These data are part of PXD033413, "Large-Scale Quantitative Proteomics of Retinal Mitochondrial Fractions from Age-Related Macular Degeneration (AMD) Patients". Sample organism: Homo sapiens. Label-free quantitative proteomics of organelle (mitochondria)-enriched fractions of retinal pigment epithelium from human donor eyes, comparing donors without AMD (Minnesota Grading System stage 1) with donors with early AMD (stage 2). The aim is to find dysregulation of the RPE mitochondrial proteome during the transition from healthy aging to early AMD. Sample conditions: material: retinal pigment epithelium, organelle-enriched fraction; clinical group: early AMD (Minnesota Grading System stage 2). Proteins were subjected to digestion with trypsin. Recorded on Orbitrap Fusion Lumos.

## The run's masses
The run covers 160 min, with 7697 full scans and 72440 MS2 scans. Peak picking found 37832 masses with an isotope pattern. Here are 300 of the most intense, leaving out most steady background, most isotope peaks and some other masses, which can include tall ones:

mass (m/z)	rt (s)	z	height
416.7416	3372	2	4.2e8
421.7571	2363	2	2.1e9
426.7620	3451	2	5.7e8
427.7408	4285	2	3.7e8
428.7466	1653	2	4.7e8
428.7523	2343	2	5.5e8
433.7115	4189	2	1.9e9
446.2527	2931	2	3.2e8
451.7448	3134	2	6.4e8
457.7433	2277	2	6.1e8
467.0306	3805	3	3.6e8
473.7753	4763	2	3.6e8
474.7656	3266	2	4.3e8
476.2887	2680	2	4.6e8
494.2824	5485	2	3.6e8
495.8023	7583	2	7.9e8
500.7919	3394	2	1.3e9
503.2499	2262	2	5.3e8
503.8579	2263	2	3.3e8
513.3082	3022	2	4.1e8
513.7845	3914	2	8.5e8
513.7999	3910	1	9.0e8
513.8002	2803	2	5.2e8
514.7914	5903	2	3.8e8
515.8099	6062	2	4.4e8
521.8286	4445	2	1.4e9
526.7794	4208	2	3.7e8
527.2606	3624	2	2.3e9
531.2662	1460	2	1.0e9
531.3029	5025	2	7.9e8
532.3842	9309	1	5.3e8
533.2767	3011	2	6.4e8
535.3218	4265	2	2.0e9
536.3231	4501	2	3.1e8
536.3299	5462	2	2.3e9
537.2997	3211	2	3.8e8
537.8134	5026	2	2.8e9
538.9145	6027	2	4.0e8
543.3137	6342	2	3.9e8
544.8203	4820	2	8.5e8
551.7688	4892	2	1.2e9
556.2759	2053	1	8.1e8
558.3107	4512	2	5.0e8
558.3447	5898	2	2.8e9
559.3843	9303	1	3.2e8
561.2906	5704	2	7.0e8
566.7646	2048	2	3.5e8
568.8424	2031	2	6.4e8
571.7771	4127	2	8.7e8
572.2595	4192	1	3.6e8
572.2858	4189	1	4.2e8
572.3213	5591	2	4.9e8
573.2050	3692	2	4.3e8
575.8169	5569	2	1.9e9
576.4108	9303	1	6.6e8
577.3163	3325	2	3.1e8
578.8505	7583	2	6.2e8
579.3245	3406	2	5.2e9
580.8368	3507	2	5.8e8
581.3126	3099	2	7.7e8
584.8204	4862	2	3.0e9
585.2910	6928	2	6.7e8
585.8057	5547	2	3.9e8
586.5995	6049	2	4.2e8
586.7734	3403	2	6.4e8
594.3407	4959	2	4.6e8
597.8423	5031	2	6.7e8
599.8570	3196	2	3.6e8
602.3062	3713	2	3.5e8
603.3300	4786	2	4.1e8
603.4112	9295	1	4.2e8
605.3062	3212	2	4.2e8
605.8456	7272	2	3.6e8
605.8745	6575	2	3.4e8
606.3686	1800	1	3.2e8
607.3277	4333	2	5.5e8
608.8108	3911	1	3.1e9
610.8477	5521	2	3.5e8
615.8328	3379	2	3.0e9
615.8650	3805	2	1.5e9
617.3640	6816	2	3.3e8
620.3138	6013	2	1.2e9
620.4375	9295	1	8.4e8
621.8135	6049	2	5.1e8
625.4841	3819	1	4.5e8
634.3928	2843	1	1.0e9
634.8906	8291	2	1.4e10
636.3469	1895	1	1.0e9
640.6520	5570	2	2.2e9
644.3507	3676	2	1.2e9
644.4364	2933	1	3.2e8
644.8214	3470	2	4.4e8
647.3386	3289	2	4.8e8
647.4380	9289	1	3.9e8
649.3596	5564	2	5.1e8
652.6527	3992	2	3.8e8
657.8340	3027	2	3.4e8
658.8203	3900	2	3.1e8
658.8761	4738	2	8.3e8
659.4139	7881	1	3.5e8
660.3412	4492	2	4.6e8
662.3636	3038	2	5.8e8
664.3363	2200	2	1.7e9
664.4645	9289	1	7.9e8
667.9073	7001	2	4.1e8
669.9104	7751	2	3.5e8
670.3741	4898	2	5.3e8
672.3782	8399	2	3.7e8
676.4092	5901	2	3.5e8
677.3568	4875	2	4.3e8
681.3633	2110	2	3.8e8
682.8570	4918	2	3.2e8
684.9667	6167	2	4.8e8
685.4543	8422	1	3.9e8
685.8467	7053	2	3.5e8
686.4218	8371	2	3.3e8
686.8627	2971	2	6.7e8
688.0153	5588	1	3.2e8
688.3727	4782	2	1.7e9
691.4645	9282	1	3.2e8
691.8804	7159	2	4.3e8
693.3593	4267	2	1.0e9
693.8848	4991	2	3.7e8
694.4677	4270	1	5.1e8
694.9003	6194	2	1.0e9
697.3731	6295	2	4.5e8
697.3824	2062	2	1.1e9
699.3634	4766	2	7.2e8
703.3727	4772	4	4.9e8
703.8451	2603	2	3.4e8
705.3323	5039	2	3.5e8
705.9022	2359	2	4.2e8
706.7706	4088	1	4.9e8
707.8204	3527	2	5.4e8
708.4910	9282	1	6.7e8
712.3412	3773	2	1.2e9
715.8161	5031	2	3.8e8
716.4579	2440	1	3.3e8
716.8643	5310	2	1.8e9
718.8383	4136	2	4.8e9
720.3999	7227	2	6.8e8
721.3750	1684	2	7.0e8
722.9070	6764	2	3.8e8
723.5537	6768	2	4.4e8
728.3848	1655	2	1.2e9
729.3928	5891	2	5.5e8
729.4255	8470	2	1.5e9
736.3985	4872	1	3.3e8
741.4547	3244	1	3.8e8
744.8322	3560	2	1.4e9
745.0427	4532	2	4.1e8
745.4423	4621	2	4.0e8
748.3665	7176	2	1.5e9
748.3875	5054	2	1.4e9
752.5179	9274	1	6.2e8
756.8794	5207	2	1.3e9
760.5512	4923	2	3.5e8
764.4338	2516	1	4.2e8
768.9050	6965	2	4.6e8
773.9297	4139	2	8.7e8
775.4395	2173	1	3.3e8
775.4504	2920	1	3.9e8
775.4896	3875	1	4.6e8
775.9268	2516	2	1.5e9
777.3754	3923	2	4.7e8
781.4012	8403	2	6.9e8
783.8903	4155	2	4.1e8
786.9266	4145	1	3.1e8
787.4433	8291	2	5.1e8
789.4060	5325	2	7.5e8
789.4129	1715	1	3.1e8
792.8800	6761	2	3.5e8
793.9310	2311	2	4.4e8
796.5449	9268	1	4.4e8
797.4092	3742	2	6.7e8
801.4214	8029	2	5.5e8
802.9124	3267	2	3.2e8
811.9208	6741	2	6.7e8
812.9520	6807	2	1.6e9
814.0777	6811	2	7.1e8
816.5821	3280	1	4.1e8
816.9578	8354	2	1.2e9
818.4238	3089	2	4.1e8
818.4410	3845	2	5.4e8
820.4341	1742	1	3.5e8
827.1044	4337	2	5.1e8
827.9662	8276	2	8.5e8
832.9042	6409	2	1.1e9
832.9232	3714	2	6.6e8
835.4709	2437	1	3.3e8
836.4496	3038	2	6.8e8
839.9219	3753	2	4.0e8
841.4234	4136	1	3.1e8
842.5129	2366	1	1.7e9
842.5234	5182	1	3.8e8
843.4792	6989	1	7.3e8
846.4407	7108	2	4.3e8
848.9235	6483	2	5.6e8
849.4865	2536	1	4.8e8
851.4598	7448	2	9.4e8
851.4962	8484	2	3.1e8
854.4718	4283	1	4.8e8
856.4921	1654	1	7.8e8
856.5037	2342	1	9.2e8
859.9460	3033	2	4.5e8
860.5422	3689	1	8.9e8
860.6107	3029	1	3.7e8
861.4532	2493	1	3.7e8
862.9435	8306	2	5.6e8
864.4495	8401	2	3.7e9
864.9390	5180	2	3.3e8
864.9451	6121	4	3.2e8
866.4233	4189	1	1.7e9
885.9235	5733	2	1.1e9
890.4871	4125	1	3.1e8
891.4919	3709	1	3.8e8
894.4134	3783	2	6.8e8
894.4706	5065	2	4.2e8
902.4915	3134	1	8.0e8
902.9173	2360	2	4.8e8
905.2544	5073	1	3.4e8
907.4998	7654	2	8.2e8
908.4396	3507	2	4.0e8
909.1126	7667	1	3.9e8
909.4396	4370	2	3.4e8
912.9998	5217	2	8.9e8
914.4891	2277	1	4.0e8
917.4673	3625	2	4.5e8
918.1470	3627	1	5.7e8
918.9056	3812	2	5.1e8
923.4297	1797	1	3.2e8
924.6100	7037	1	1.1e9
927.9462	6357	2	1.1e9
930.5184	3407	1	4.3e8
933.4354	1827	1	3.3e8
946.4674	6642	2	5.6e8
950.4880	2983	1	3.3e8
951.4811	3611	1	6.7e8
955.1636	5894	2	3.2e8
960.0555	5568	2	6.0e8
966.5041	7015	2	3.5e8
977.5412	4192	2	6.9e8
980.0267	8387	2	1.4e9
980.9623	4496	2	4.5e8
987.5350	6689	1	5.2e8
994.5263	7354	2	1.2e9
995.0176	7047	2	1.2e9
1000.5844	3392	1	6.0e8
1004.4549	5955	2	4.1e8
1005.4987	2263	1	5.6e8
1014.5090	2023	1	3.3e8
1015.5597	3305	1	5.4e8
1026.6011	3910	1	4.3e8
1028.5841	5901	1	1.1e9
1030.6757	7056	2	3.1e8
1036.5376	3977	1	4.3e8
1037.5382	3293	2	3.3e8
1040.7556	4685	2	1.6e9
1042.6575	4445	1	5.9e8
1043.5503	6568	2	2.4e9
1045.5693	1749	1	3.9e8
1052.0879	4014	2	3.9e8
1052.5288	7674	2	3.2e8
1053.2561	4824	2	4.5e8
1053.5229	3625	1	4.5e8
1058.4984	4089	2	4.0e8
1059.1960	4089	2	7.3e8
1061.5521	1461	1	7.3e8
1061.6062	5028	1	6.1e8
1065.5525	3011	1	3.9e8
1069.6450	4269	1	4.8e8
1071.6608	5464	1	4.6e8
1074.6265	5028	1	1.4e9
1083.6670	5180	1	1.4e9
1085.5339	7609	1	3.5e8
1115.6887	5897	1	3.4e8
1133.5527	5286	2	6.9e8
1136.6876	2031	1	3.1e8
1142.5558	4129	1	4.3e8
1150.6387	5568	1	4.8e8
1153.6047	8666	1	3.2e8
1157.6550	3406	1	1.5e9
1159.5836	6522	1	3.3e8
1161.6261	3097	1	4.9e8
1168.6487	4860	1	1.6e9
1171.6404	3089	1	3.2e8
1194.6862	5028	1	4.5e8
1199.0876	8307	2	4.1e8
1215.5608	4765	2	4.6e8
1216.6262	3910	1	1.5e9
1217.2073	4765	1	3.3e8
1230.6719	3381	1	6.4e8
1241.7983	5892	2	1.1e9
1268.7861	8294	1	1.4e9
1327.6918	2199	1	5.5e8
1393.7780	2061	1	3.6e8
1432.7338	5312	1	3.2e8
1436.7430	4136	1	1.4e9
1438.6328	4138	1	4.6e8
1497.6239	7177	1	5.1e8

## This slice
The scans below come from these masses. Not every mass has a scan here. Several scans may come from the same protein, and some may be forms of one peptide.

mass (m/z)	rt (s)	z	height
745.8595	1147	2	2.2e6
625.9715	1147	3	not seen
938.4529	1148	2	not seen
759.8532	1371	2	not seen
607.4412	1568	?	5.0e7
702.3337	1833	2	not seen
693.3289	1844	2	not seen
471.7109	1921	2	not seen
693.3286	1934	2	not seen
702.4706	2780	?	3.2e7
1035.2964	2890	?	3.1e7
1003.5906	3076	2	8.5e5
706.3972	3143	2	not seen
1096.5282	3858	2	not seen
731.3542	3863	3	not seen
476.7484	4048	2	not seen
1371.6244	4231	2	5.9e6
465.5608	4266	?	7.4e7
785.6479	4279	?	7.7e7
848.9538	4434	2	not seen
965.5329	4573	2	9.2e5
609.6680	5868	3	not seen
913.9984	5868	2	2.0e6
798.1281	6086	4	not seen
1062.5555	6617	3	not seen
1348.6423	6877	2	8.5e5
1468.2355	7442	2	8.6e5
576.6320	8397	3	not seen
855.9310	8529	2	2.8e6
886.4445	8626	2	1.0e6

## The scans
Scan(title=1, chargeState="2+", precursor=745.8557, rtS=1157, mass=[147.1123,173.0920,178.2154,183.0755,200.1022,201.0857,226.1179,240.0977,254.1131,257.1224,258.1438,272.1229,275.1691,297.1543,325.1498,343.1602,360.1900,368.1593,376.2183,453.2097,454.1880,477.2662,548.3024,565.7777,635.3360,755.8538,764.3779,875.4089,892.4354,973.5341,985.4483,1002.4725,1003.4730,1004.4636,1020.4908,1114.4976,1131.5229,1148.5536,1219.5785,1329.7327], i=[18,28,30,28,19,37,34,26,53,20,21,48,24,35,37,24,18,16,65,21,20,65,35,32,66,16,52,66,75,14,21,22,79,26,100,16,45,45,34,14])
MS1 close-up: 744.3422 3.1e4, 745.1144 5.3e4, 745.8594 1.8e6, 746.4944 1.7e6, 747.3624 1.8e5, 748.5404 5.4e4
Peak labels:
ion	m/z
y1	147.11
a2	173.09
b2-H2O	183.08
internal AQ	200.10
b2	201.09
b3-H2O	254.11
internal QQ	257.12
y2-NH3	258.14
b3	272.12
y2	275.17
b4-H2O	325.15
b4	343.16
y3	376.22
b5-H2O	453.21
b5-NH3	454.19
y4	477.27
y5	548.30
y10-H2O 2+	565.78
y6	635.34
y7	764.38
y8-NH3	875.41
y8	892.44
y9-H2O	1002.47
y9-NH3	1003.47
y9	1020.49
y10-NH3	1131.52
y10	1148.55
y11	1219.58
Likeliest peptide: EAAAQQQESATTQK (0.99)

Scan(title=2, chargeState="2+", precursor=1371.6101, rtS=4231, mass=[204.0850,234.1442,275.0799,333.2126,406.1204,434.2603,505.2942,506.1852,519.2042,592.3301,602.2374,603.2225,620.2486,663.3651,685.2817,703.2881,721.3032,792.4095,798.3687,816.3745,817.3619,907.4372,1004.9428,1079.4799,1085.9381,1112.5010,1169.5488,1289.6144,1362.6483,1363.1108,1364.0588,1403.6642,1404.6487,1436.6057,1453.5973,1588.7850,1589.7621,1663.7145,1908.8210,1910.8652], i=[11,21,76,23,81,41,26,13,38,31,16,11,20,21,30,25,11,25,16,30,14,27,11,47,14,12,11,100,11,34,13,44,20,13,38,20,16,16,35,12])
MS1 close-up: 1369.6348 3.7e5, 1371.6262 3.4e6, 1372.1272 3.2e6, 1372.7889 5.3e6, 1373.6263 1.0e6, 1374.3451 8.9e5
Peak labels:
ion	m/z
y2	234.14
b2	275.08
y3	333.21
b3	406.12
y4	434.26
y5	505.29
internal C[+57.0215]C[+57.0215]GK	506.19
b4	519.20
y6	592.33
b5-H2O	602.24
b5-NH3	603.22
b5	620.25
y7	663.37
b6-H2O	703.29
b6	721.30
y8	792.41
b7-H2O	816.37
b7-NH3	817.36
y9	907.44
y11	1079.48
y21 2+	1112.50
y13	1289.61
precursor-NH3 2+	1363.11
y14	1403.66
b12	1453.60
y16	1588.79
b14	1663.71
y18	1908.82
Likeliest peptide: NC[+57.0215]MLTTIC[+57.0215]C[+57.0215]GKNPLGDDEASATVSK (0.99)

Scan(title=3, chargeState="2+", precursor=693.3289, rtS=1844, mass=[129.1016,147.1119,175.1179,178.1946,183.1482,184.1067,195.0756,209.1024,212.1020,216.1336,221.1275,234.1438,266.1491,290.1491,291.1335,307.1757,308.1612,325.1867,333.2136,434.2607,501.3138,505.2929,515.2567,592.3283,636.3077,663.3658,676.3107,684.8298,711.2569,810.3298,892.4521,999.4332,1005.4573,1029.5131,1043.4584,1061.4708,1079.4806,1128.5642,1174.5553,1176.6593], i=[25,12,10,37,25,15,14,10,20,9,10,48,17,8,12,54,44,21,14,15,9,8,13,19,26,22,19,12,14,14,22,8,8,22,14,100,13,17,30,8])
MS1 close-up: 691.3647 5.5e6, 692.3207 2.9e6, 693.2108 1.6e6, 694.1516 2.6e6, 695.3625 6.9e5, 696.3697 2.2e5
Peak labels:
ion	m/z
y1-H2O	129.10
y1	147.11
a2	184.11
b2-NH3	195.08
b2	212.10
y2-H2O	216.13
y2	234.14
b3-H2O	307.18
b3-NH3	308.16
b3	325.19
y3	333.21
y4	434.26
y5	505.29
y6	592.33
y13 2+	636.31
y7	663.37
y11-H2O	1043.46
y11	1061.47
y12	1174.56
Likeliest peptide: NPLGD[-18.0106]DEASATVSK (0.40) / NPLGDD[-18.0106]EASATVSK (0.40) / another sequence or form (0.20)
Too few site-determining ions to place the modification firmly.

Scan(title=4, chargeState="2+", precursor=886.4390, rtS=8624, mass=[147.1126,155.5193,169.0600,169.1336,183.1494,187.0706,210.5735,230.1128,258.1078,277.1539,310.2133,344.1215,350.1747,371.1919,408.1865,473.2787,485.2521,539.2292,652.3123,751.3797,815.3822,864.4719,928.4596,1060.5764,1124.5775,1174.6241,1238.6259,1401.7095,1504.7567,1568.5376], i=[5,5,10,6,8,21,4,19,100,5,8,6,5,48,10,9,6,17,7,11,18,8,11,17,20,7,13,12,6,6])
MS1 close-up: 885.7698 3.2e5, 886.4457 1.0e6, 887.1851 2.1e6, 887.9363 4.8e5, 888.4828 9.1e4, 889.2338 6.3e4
Peak labels:
ion	m/z
y1	147.11
b2-H2O	169.06
b2	187.07
a3	230.11
b3	258.11
internal IY	277.15
internal PVI	310.21
b4	371.19
y3	408.19
y4	539.23
y5	652.31
y6-CH4SO	751.38
y6	815.38
y7	928.46
y9-CH4SO	1060.58
y9	1124.58
y10-CH4SO	1174.62
y10	1238.63
Likeliest peptide: [+27.9949]-SAAIYNPVIYIMM[+15.9949]NK (0.60) / S[+27.9949]AAIYNPVIYIMM[+15.9949]NK (0.15) / [+27.9949]-SAAIYNPVIYIM[+15.9949]MNK (0.10)
Too few site-determining ions to place the modification firmly.

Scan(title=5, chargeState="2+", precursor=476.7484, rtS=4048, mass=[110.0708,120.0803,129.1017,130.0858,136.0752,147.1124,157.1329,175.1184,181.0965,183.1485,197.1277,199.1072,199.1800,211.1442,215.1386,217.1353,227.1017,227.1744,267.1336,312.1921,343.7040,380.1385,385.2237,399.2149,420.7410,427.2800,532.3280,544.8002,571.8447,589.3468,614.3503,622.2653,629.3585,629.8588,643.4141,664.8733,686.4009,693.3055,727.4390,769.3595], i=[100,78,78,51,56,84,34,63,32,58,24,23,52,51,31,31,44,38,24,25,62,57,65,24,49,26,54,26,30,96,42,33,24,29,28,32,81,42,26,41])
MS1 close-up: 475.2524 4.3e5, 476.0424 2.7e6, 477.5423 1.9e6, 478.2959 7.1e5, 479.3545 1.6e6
Peak labels:
ion	m/z
imm. H	110.07
y1-H2O	129.10
y1-NH3	130.09
y1	147.11
b3	380.14
b5	622.27
b6	693.31
Likeliest peptide: C[+39.9949]VHLEALK (0.65) / another sequence or form (0.35)

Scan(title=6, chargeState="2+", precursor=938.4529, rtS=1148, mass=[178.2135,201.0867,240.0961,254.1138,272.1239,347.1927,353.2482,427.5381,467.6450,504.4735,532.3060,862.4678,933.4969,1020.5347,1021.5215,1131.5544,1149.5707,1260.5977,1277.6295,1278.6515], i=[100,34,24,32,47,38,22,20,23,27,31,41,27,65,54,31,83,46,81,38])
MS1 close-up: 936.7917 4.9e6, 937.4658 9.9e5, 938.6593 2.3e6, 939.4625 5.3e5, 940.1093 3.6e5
Compared with scan 1, the neutral mass is about 385.19 Da heavier. Recurring here: that scan's b2 and b3. Moved by the same mass: that scan's y1 to 532.31 (y4 here), y4 to 862.47 (y7 here), y5 to 933.50 (y8 here), y6 to 1020.53 (y9 here), y7 to 1149.57 (y10 here).
Peak labels:
ion	m/z
b2	201.09
b3-H2O	254.11
b3	272.12
y3	347.19
y4	532.31
y7	862.47
y8	933.50
y9	1020.53
y10-H2O	1131.55
y10	1149.57
y11-NH3	1260.60
y11	1277.63
Likeliest peptide: EAAAQQQESATTQK[+57.0215]AEK (0.75) / another sequence or form (0.25)

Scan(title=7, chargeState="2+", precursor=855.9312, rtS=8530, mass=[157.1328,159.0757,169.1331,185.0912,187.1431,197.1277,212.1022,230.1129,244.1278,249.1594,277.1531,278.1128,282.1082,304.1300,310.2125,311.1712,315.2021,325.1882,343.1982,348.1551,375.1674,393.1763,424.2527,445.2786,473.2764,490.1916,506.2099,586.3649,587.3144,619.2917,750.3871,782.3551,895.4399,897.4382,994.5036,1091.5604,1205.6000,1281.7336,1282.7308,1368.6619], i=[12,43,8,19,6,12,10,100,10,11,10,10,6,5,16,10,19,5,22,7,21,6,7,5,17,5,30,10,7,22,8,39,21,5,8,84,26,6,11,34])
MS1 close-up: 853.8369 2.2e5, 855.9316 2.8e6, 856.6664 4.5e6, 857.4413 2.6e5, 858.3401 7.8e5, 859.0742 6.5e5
Peak labels:
ion	m/z
b2	159.08
internal PV-CO	169.13
internal PV	197.13
b3-H2O	212.10
b3	230.11
y2	244.13
internal IY-CO	249.16
internal IY	277.15
internal YN	278.11
internal PVI	310.21
internal NPV	311.17
a4	315.20
b4-H2O	325.19
b4	343.20
y3	375.17
internal NPVI	424.25
internal PVIY	473.28
y4	506.21
y5	619.29
y6	782.36
y7	895.44
y8	994.50
y9	1091.56
y10	1205.60
y11	1368.66
Likeliest peptide: SAAIYNPVIYIMMN[-17.0265]K (0.75) / another sequence or form (0.25)

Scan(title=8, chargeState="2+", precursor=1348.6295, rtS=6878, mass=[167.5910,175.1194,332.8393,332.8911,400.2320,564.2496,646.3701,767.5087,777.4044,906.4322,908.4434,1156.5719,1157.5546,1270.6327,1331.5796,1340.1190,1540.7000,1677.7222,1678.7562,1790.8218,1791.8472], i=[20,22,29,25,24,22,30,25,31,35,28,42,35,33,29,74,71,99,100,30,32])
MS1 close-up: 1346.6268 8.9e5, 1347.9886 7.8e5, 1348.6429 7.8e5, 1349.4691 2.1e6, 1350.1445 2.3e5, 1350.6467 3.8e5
Peak labels:
ion	m/z
y1	175.12
y6	646.37
y7	777.40
b8	906.43
y8	908.44
b10	1156.57
b11	1270.63
precursor-NH3 2+	1340.12
y13	1540.70
y14	1677.72
y15	1790.82
Likeliest peptide: YLQSAQSQIHNTC[+57.0215]WAMMGLMAVR (0.90)

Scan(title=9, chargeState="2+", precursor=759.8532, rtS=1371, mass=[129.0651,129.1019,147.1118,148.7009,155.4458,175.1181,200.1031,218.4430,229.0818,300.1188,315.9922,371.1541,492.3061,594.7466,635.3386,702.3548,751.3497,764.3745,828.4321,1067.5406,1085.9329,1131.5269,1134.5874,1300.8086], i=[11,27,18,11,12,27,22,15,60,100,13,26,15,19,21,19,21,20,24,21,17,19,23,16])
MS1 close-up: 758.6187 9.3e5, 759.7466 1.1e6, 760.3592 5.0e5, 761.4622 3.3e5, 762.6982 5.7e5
Peak labels:
ion	m/z
y1-H2O	129.10
y1	147.11
internal AQ	200.10
b2	229.08
b3	300.12
b4	371.15
y6	635.34
precursor-NH3 2+	751.35
y7	764.37
y10-NH3	1131.53
Likeliest peptide: [+27.9949]-EAAAQQQESATTQK (0.40) / another sequence or form (0.60)

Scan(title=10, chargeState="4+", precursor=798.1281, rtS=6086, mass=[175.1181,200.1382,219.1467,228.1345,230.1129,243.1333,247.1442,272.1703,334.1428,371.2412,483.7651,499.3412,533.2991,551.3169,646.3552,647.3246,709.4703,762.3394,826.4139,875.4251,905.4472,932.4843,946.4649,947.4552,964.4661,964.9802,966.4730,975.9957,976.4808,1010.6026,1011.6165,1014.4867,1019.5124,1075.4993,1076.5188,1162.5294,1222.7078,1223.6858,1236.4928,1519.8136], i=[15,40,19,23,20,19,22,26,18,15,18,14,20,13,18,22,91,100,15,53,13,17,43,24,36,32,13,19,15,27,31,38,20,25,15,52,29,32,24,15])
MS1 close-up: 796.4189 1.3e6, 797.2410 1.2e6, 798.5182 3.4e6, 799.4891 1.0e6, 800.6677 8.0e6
Peak labels:
ion	m/z
y1	175.12
internal EI	243.13
y2	272.17
y3	371.24
y4	499.34
b5	647.32
y6	709.47
b6	762.34
b7	875.43
b8	946.46
y18 2+	1014.49
b9	1075.50
b10	1162.53
Likeliest peptide: RDDFLDLAESPNASDTEC[+57.0215]SDEIPLKVPR (0.90)

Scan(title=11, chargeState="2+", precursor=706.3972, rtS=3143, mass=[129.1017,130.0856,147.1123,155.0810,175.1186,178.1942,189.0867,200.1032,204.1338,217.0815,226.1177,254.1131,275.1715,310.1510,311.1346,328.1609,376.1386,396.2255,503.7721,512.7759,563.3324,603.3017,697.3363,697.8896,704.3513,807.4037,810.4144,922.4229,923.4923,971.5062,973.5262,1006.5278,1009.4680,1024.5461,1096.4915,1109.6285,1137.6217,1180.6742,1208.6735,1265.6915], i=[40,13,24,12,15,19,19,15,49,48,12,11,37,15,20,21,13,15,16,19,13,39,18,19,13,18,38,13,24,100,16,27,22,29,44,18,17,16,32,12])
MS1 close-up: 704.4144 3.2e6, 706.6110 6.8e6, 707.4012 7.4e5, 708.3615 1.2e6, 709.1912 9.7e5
Peak labels:
ion	m/z
y1-H2O	129.10
y1-NH3	130.09
y1	147.11
y2	204.13
y3	275.17
b10-H2O 2+	503.77
b10 2+	512.78
b7	697.34
precursor-NH3 2+	697.89
b8	810.41
b9	923.49
b10-H2O	1006.53
b10	1024.55
a11	1109.63
b11	1137.62
a12	1180.67
b12	1208.67
b13	1265.69
Likeliest peptide: RPGEEGAILTLAGK (0.99)
Probably mixed in: QAAGIPGITPTEEK [z=2] - b2 200.10, b4 328.16, y5 603.30, y6 704.35, y9 971.51

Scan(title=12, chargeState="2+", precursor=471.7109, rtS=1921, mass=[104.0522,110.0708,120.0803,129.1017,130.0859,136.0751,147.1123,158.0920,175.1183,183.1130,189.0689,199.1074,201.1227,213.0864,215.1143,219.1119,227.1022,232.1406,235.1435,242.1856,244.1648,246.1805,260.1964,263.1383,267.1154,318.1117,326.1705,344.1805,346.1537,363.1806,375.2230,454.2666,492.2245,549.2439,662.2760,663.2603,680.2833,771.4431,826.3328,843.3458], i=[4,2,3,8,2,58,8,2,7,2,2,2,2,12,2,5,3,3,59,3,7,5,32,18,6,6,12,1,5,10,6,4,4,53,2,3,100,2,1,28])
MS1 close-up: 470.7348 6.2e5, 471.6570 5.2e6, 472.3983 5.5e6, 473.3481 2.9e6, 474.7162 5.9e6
Peak labels:
ion	m/z
imm. M	104.05
imm. Y	136.08
y1-NH3	158.09
y1	175.12
internal MG	189.07
y2-NH3	215.11
y2	232.14
a2	235.14
b2	263.14
internal MGE	318.11
y3-NH3	346.15
y3	363.18
y4	492.22
y5	549.24
y6-H2O	662.28
y6-NH3	663.26
y6	680.28
y7	843.35
Likeliest peptide: VYMGEMGR (0.99)

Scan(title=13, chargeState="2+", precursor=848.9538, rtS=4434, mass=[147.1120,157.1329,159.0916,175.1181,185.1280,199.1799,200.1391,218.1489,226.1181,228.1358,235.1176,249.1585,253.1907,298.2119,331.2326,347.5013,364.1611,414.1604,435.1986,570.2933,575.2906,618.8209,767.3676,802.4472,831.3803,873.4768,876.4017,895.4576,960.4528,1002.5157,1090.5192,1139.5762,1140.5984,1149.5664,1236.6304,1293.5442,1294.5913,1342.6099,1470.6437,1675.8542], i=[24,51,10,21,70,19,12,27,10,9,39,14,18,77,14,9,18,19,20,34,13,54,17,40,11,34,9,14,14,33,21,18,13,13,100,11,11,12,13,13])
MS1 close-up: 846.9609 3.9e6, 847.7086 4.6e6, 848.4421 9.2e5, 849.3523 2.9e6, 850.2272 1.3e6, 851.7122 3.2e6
Peak labels:
ion	m/z
y1	147.11
a2	157.13
imm. W	159.09
b2	185.13
y2-H2O	200.14
y2	218.15
internal PH	235.12
b3	298.21
y3	331.23
internal PHE	364.16
internal PHEA	435.20
y10 2+	570.29
y11 2+	618.82
y7	802.45
y8	873.48
b8	895.46
y9	1002.52
y10	1139.58
y11	1236.63
Likeliest peptide: AILYPHEAPSWTLAK (0.99)

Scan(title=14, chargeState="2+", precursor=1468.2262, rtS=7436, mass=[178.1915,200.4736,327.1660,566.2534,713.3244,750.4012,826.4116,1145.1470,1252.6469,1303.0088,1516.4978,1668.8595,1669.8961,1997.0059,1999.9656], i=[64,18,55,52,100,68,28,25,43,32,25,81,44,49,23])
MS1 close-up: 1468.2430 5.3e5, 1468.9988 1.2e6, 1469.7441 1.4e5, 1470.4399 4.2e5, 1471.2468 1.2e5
Peak labels:
ion	m/z
internal QPT	327.17
b5	566.25
b6	713.32
y6	750.40
b7	826.41
y11	1252.65
y15	1668.86
Likeliest peptide: [-17.0265]-QQPTQFINPETPGYVGFANLPNQVHR (0.60) / another sequence or form (0.40)

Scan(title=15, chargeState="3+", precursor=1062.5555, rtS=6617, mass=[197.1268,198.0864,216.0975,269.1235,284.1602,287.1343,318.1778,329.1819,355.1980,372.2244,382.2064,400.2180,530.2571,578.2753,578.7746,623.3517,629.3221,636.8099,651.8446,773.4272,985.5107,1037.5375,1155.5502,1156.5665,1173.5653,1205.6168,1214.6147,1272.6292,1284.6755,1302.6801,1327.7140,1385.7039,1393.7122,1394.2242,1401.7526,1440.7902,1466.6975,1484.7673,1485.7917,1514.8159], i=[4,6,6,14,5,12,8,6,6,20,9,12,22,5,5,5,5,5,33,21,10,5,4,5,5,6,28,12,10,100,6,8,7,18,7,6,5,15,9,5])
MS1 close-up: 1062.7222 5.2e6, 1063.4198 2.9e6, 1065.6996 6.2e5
Peak labels:
ion	m/z
internal VP	197.13
b3-H2O	198.09
b3	216.10
b4-H2O	269.12
b4	287.13
y3	318.18
internal GSAL	329.18
a5	372.22
b5-H2O	382.21
b5	400.22
y5	530.26
y6	629.32
y13 2+	651.84
y10	1037.54
y12	1205.62
y13-H2O	1284.68
y13	1302.68
y29 2+	1393.71
y29 2+ 13C	1394.22
y14	1401.75
y31 2+	1485.79
y15	1514.82
Likeliest peptide: AGSALPGFANSPAGSTSVVLVPPAHGTLVPDGNK (0.90)

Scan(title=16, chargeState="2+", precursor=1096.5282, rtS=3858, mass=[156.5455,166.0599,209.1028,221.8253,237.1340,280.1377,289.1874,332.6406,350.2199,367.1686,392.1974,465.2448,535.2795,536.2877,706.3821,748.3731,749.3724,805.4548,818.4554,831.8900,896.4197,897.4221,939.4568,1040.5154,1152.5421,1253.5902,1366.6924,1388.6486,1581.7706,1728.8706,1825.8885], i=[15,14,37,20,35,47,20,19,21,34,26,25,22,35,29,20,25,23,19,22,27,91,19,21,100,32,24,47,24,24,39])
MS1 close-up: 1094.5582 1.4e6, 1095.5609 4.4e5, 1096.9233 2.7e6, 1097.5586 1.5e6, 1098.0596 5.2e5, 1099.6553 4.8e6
Peak labels:
ion	m/z
b2	209.10
b3	280.14
b4	367.17
y8	897.42
b10	939.46
b11	1040.52
y11	1152.54
y12	1253.59
y13	1366.69
y16	1581.77
y18	1825.89
Likeliest peptide: AHASPFSGALTPSAPPGPEMNR (0.90)
Probably mixed in: VHLDIQVGEHANDYAEIAAK [z=2] - b2 237.13, y3 289.19, b3 350.22, b4 465.24, b6 706.38, b7 805.45, y13 1388.65

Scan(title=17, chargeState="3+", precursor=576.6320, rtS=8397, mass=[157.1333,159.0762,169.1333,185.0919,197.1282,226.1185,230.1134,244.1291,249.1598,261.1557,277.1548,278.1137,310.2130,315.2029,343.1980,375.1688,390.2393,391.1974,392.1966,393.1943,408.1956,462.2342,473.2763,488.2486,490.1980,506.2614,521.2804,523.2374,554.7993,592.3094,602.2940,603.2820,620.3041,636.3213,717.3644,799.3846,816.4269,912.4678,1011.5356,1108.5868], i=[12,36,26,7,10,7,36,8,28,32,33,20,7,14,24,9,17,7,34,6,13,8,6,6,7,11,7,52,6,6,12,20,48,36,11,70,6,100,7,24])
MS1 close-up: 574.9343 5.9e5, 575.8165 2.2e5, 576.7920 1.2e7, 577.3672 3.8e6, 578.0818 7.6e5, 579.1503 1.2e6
Peak labels:
ion	m/z
b2	159.08
internal PV-CO	169.13
internal PV	197.13
b3	230.11
y2-NH3	244.13
internal IY-CO	249.16
y2	261.16
internal IY	277.15
internal YN	278.11
internal PVI	310.21
a4	315.20
b4	343.20
y3-NH3	375.17
internal IYI	390.24
internal IYN	391.20
y3	392.20
internal YIM	408.20
internal AIYN	462.23
internal PVIY	473.28
b5-H2O	488.25
b5	506.26
internal IYIM	521.28
y4	523.24
y9 2+	554.80
a6	592.31
b6-H2O	602.29
b6-NH3	603.28
b6	620.30
y5	636.32
y6	799.38
b8	816.43
y7	912.47
y8	1011.54
y9	1108.59
Likeliest peptide: SAAIYNPVIYIMMNK (0.99)

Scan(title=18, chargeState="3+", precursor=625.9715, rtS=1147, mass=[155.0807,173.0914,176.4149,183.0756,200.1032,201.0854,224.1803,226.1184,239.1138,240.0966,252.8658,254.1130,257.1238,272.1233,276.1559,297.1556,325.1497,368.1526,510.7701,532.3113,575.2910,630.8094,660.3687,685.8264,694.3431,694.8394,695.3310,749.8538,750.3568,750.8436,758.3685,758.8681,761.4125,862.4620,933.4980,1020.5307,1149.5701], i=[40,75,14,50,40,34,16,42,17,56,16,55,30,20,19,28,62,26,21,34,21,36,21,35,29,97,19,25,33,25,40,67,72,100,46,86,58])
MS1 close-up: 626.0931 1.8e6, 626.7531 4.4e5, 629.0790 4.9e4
Relative to scan 1, the neutral mass is about 385.20 Da heavier. Recurring here: that scan's b2 and b3. Shifted by that mass: scan 1's y1 to 532.31 (y4 here), y2 to 660.37 (y5 here), y3 to 761.41 (y6 here), y4 to 862.46 (y7 here), y5 to 933.50 (y8 here).
Peak labels:
ion	m/z
a2	173.09
b2-H2O	183.08
internal AQ	200.10
b2	201.09
b3-H2O	254.11
internal QQ	257.12
b3	272.12
y2	276.16
b4-H2O	325.15
y9 2+	510.77
y4	532.31
y10 2+	575.29
y11-NH3 2+	630.81
y5	660.37
y12-H2O 2+	694.34
y12-NH3 2+	694.84
y13-H2O 2+	758.37
y13-NH3 2+	758.87
y6	761.41
y7	862.46
y8	933.50
y9	1020.53
y10	1149.57
Likeliest peptide: EAAAQQQESATTQK[+57.0215]AEK (0.70) / another sequence or form (0.30)

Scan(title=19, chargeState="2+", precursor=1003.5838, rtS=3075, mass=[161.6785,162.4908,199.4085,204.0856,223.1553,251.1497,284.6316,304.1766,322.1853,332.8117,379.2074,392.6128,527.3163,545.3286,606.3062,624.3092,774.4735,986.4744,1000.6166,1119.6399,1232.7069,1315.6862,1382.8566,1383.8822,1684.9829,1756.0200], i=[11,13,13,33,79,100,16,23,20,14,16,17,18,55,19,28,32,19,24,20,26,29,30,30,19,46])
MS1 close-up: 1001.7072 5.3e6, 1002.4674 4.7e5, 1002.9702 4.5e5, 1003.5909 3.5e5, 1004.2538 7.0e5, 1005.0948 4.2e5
Peak labels:
ion	m/z
a2	223.16
b2	251.15
b3-H2O	304.18
b3	322.19
b4	379.21
y5-H2O	527.32
y5	545.33
b7	624.31
y7	774.47
b13	1232.71
y13	1382.86
y17	1684.98
y18	1756.02
Likeliest peptide: HLAGSASPSVVLITKPTTVK (0.90)

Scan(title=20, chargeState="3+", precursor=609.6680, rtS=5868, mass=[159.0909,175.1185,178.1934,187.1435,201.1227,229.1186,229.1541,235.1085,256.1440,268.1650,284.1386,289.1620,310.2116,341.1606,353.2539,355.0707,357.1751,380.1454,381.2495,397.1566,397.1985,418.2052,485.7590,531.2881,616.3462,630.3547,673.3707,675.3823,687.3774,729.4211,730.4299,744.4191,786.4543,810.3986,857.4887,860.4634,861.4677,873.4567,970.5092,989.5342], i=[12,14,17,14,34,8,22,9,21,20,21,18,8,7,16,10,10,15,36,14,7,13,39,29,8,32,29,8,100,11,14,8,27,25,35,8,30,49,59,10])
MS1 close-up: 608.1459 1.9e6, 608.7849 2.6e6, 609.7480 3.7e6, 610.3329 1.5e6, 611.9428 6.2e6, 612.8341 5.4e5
Peak labels:
ion	m/z
imm. W	159.09
y1	175.12
internal PW-CO	256.14
internal PW	284.14
y2	289.16
internal PWG	341.16
internal IEN	357.18
y3	418.21
y8 2+	485.76
y4	531.29
b5	616.35
y5	630.35
b6	673.37
y6	687.38
b7	786.45
b8	857.49
y7	873.46
y8	970.51
Likeliest peptide: KIC[+57.0215]TIGIAPWGVIENR (0.99)

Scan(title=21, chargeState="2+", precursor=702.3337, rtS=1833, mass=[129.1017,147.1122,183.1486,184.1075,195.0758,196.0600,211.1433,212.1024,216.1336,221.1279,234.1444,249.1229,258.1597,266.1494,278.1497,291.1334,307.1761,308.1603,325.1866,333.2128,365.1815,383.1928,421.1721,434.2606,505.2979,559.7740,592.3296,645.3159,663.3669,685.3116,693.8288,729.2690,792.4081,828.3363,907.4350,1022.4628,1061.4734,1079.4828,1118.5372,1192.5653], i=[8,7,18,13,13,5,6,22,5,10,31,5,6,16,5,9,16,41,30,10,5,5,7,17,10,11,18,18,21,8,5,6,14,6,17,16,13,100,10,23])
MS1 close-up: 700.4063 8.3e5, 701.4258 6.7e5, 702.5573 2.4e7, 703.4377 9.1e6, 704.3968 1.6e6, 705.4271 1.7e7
Relative to scan 2, the neutral mass is about 1338.55 Da lighter. Recurring here: scan 2's y3, y4, y5, y6, y7, y8, y9 and y11.
Peak labels:
ion	m/z
y1-H2O	129.10
y1	147.11
internal PL-CO	183.15
a2	184.11
b2-NH3	195.08
internal PL	211.14
b2	212.10
y2-H2O	216.13
y2	234.14
b3-H2O	307.18
b3-NH3	308.16
b3	325.19
y3	333.21
b4-NH3	365.18
internal PLGD	383.19
y4	434.26
y5	505.30
y6	592.33
y13 2+	645.32
y7	663.37
precursor-NH3 2+	693.83
y8	792.41
y9	907.44
y10	1022.46
y11-H2O	1061.47
y11	1079.48
y12	1192.57
Likeliest peptide: NPLGDDEASATVSK (0.99)

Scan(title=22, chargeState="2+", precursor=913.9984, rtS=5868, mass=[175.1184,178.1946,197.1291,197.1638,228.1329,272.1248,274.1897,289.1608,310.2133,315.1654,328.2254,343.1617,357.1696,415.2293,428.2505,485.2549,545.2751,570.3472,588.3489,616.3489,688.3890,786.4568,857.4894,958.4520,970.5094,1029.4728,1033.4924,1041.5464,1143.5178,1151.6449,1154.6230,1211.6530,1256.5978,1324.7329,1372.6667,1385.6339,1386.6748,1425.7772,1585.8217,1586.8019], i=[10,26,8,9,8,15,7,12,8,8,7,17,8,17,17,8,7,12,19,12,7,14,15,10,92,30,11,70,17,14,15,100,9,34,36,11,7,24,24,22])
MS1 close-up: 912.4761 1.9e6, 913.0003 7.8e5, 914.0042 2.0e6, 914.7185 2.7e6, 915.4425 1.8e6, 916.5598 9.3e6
The same neutral mass as scan 20, in a different charge state and at about the same time. The peaks in common include scan 20's b5, b7, b8, y1, y2 and y8.
Peak labels:
ion	m/z
y1	175.12
y2	289.16
b4-H2O	485.25
a5	588.35
b5	616.35
b7	786.46
b8	857.49
y8	970.51
y9	1041.55
y10	1154.62
y11	1211.65
y12	1324.73
y13	1425.78
y14	1585.82
Likeliest peptide: KIC[+57.0215]TIGIAPWGVIENR (0.99)

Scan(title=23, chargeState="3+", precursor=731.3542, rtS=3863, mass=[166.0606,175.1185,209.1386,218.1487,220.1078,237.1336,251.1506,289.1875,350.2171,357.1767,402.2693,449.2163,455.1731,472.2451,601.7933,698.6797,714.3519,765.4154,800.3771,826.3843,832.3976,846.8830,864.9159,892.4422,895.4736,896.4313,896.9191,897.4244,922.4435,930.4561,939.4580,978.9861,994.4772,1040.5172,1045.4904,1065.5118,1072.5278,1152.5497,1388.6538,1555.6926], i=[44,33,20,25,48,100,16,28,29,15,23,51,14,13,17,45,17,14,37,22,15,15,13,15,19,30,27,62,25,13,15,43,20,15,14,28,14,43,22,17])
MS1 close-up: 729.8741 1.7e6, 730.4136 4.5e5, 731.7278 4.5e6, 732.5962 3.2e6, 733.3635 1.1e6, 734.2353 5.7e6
The same neutral mass as scan 16, at another charge and at about the same time. Recurring here: that scan's b10, b11, y8 and y11.
Peak labels:
ion	m/z
y1	175.12
internal TPSA	357.18
y8 2+	449.22
y7	800.38
b9	826.38
y17 2+	864.92
y8	897.42
b10	939.46
b11	1040.52
y11	1152.55
Likeliest peptide: AHASPFSGALTPSAPPGPEMNR (0.90)
Probably mixed in: VHLDIQVGEHANDYAEIAAK [z=3] - y2 218.15, b2 237.13, y3 289.19, b3 350.22, y4 402.27, y7 765.42, y9 994.48

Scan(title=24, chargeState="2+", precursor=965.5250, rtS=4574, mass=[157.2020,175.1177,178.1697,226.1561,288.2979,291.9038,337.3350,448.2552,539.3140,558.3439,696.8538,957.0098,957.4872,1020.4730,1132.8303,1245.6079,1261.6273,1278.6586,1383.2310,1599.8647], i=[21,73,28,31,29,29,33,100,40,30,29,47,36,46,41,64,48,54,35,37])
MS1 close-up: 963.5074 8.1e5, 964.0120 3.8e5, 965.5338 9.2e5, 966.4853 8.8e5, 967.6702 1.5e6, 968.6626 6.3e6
Peak labels:
ion	m/z
y1	175.12
b5	539.31
y4	558.34
precursor-NH3 2+	957.01
y10-NH3	1261.63
y10	1278.66
Likeliest peptide: SPLLQLPHIEEDNLRR (0.90)

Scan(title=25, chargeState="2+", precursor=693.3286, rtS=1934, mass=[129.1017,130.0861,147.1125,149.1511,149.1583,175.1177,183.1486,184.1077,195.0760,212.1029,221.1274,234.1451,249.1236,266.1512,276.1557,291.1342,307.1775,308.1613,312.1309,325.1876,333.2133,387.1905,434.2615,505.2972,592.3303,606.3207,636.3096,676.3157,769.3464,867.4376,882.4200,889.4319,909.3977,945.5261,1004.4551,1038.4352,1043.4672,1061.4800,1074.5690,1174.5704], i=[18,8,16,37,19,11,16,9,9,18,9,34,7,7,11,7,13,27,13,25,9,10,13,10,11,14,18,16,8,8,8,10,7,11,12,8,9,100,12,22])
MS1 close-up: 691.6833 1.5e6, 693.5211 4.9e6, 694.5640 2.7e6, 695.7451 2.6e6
Compared with scan 21, the neutral mass is about 18.01 Da lighter. The peaks in common include scan 21's b2, b3, y1, y2, y3, y4, y5 and y6. Shifted by that mass, divided by the ion's charge: that scan's y9 to 889.43, y10 to 1004.46, y11 to 1061.48, y12 to 1174.57, y13 2+ to 636.31.
Peak labels:
ion	m/z
y1-H2O	129.10
y1-NH3	130.09
y1	147.11
a2	184.11
b2-NH3	195.08
b2	212.10
y2	234.15
b3-H2O	307.18
b3-NH3	308.16
b3	325.19
y3	333.21
y4	434.26
y5	505.30
y6	592.33
y13 2+	636.31
y9	889.43
y10	1004.46
y11-H2O	1043.47
y11	1061.48
y12	1174.57
Likeliest peptide: NPLGDD[-18.0106]EASATVSK (0.70) / NPLGDDE[-18.0106]ASATVSK (0.05) / NPLGD[-18.0106]DEASATVSK (0.05) / another sequence or form (0.20)
Too few site-determining ions to place the modification firmly.

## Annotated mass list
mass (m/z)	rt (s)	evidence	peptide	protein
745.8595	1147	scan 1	EAAAQQQESATTQK	RHO
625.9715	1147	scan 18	EAAAQQQESATTQK[+57.0215]AEK (uncertain)	RHO, if the peptide is right
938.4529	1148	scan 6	EAAAQQQESATTQK[+57.0215]AEK (uncertain)	RHO, if the peptide is right
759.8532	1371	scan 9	[+27.9949]-EAAAQQQESATTQK (only a guess)	RHO, if the peptide is right
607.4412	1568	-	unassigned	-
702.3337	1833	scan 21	NPLGDDEASATVSK	RHO
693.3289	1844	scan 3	NPLGD[-18.0106]DEASATVSK (site uncertain)	RHO
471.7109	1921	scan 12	VYMGEMGR	POR
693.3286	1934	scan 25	NPLGDD[-18.0106]EASATVSK (site uncertain)	RHO
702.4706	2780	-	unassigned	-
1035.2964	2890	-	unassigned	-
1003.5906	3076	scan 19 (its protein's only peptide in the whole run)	HLAGSASPSVVLITKPTTVK	C2CD2 (rests on one peptide)
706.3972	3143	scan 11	RPGEEGAILTLAGK	TOMM40L
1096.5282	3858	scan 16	AHASPFSGALTPSAPPGPEMNR	SEC16A
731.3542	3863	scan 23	AHASPFSGALTPSAPPGPEMNR	SEC16A
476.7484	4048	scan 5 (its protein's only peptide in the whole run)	C[+39.9949]VHLEALK (uncertain)	COG7, if the peptide is right (rests on one peptide)
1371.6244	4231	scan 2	NC[+57.0215]MLTTIC[+57.0215]C[+57.0215]GKNPLGDDEASATVSK	RHO
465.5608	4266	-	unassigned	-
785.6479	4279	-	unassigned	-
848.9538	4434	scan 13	AILYPHEAPSWTLAK	TRPM7
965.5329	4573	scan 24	SPLLQLPHIEEDNLRR	SEC63
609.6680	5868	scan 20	KIC[+57.0215]TIGIAPWGVIENR	TRPM7
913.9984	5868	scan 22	KIC[+57.0215]TIGIAPWGVIENR	TRPM7
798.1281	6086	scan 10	RDDFLDLAESPNASDTEC[+57.0215]SDEIPLKVPR	GRAMD4
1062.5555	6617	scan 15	AGSALPGFANSPAGSTSVVLVPPAHGTLVPDGNK	SEC16A
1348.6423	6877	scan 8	YLQSAQSQIHNTC[+57.0215]WAMMGLMAVR	LSS
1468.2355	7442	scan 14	[-17.0265]-QQPTQFINPETPGYVGFANLPNQVHR (uncertain)	SEPTIN2, if the peptide is right
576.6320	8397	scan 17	SAAIYNPVIYIMMNK	RHO
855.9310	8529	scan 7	SAAIYNPVIYIMMN[-17.0265]K (uncertain)	RHO, if the peptide is right
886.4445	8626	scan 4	[+27.9949]-SAAIYNPVIYIMM[+15.9949]NK (site uncertain)	RHO

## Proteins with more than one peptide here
- Scans 1, 2, 3, 4, 17, 21 and 25: 4 peptides of Rhodopsin (RHO, P08100). These scans cover residues 232-245, 297-311 and 315-339 of its 348 residues. Scans 6, 7, 9 and 18 may belong here too.
- Scans 13, 20 and 22: 2 peptides of Transient receptor potential cation channel subfamily M member 7 (TRPM7, Q96QT4). These scans cover residues 198-213 and 1020-1034 of its 1865 residues.
- Scans 15, 16 and 23: 2 peptides of Protein transport protein Sec16A (SEC16A, O15027). These scans cover residues 119-140 and 947-980 of its 2357 residues.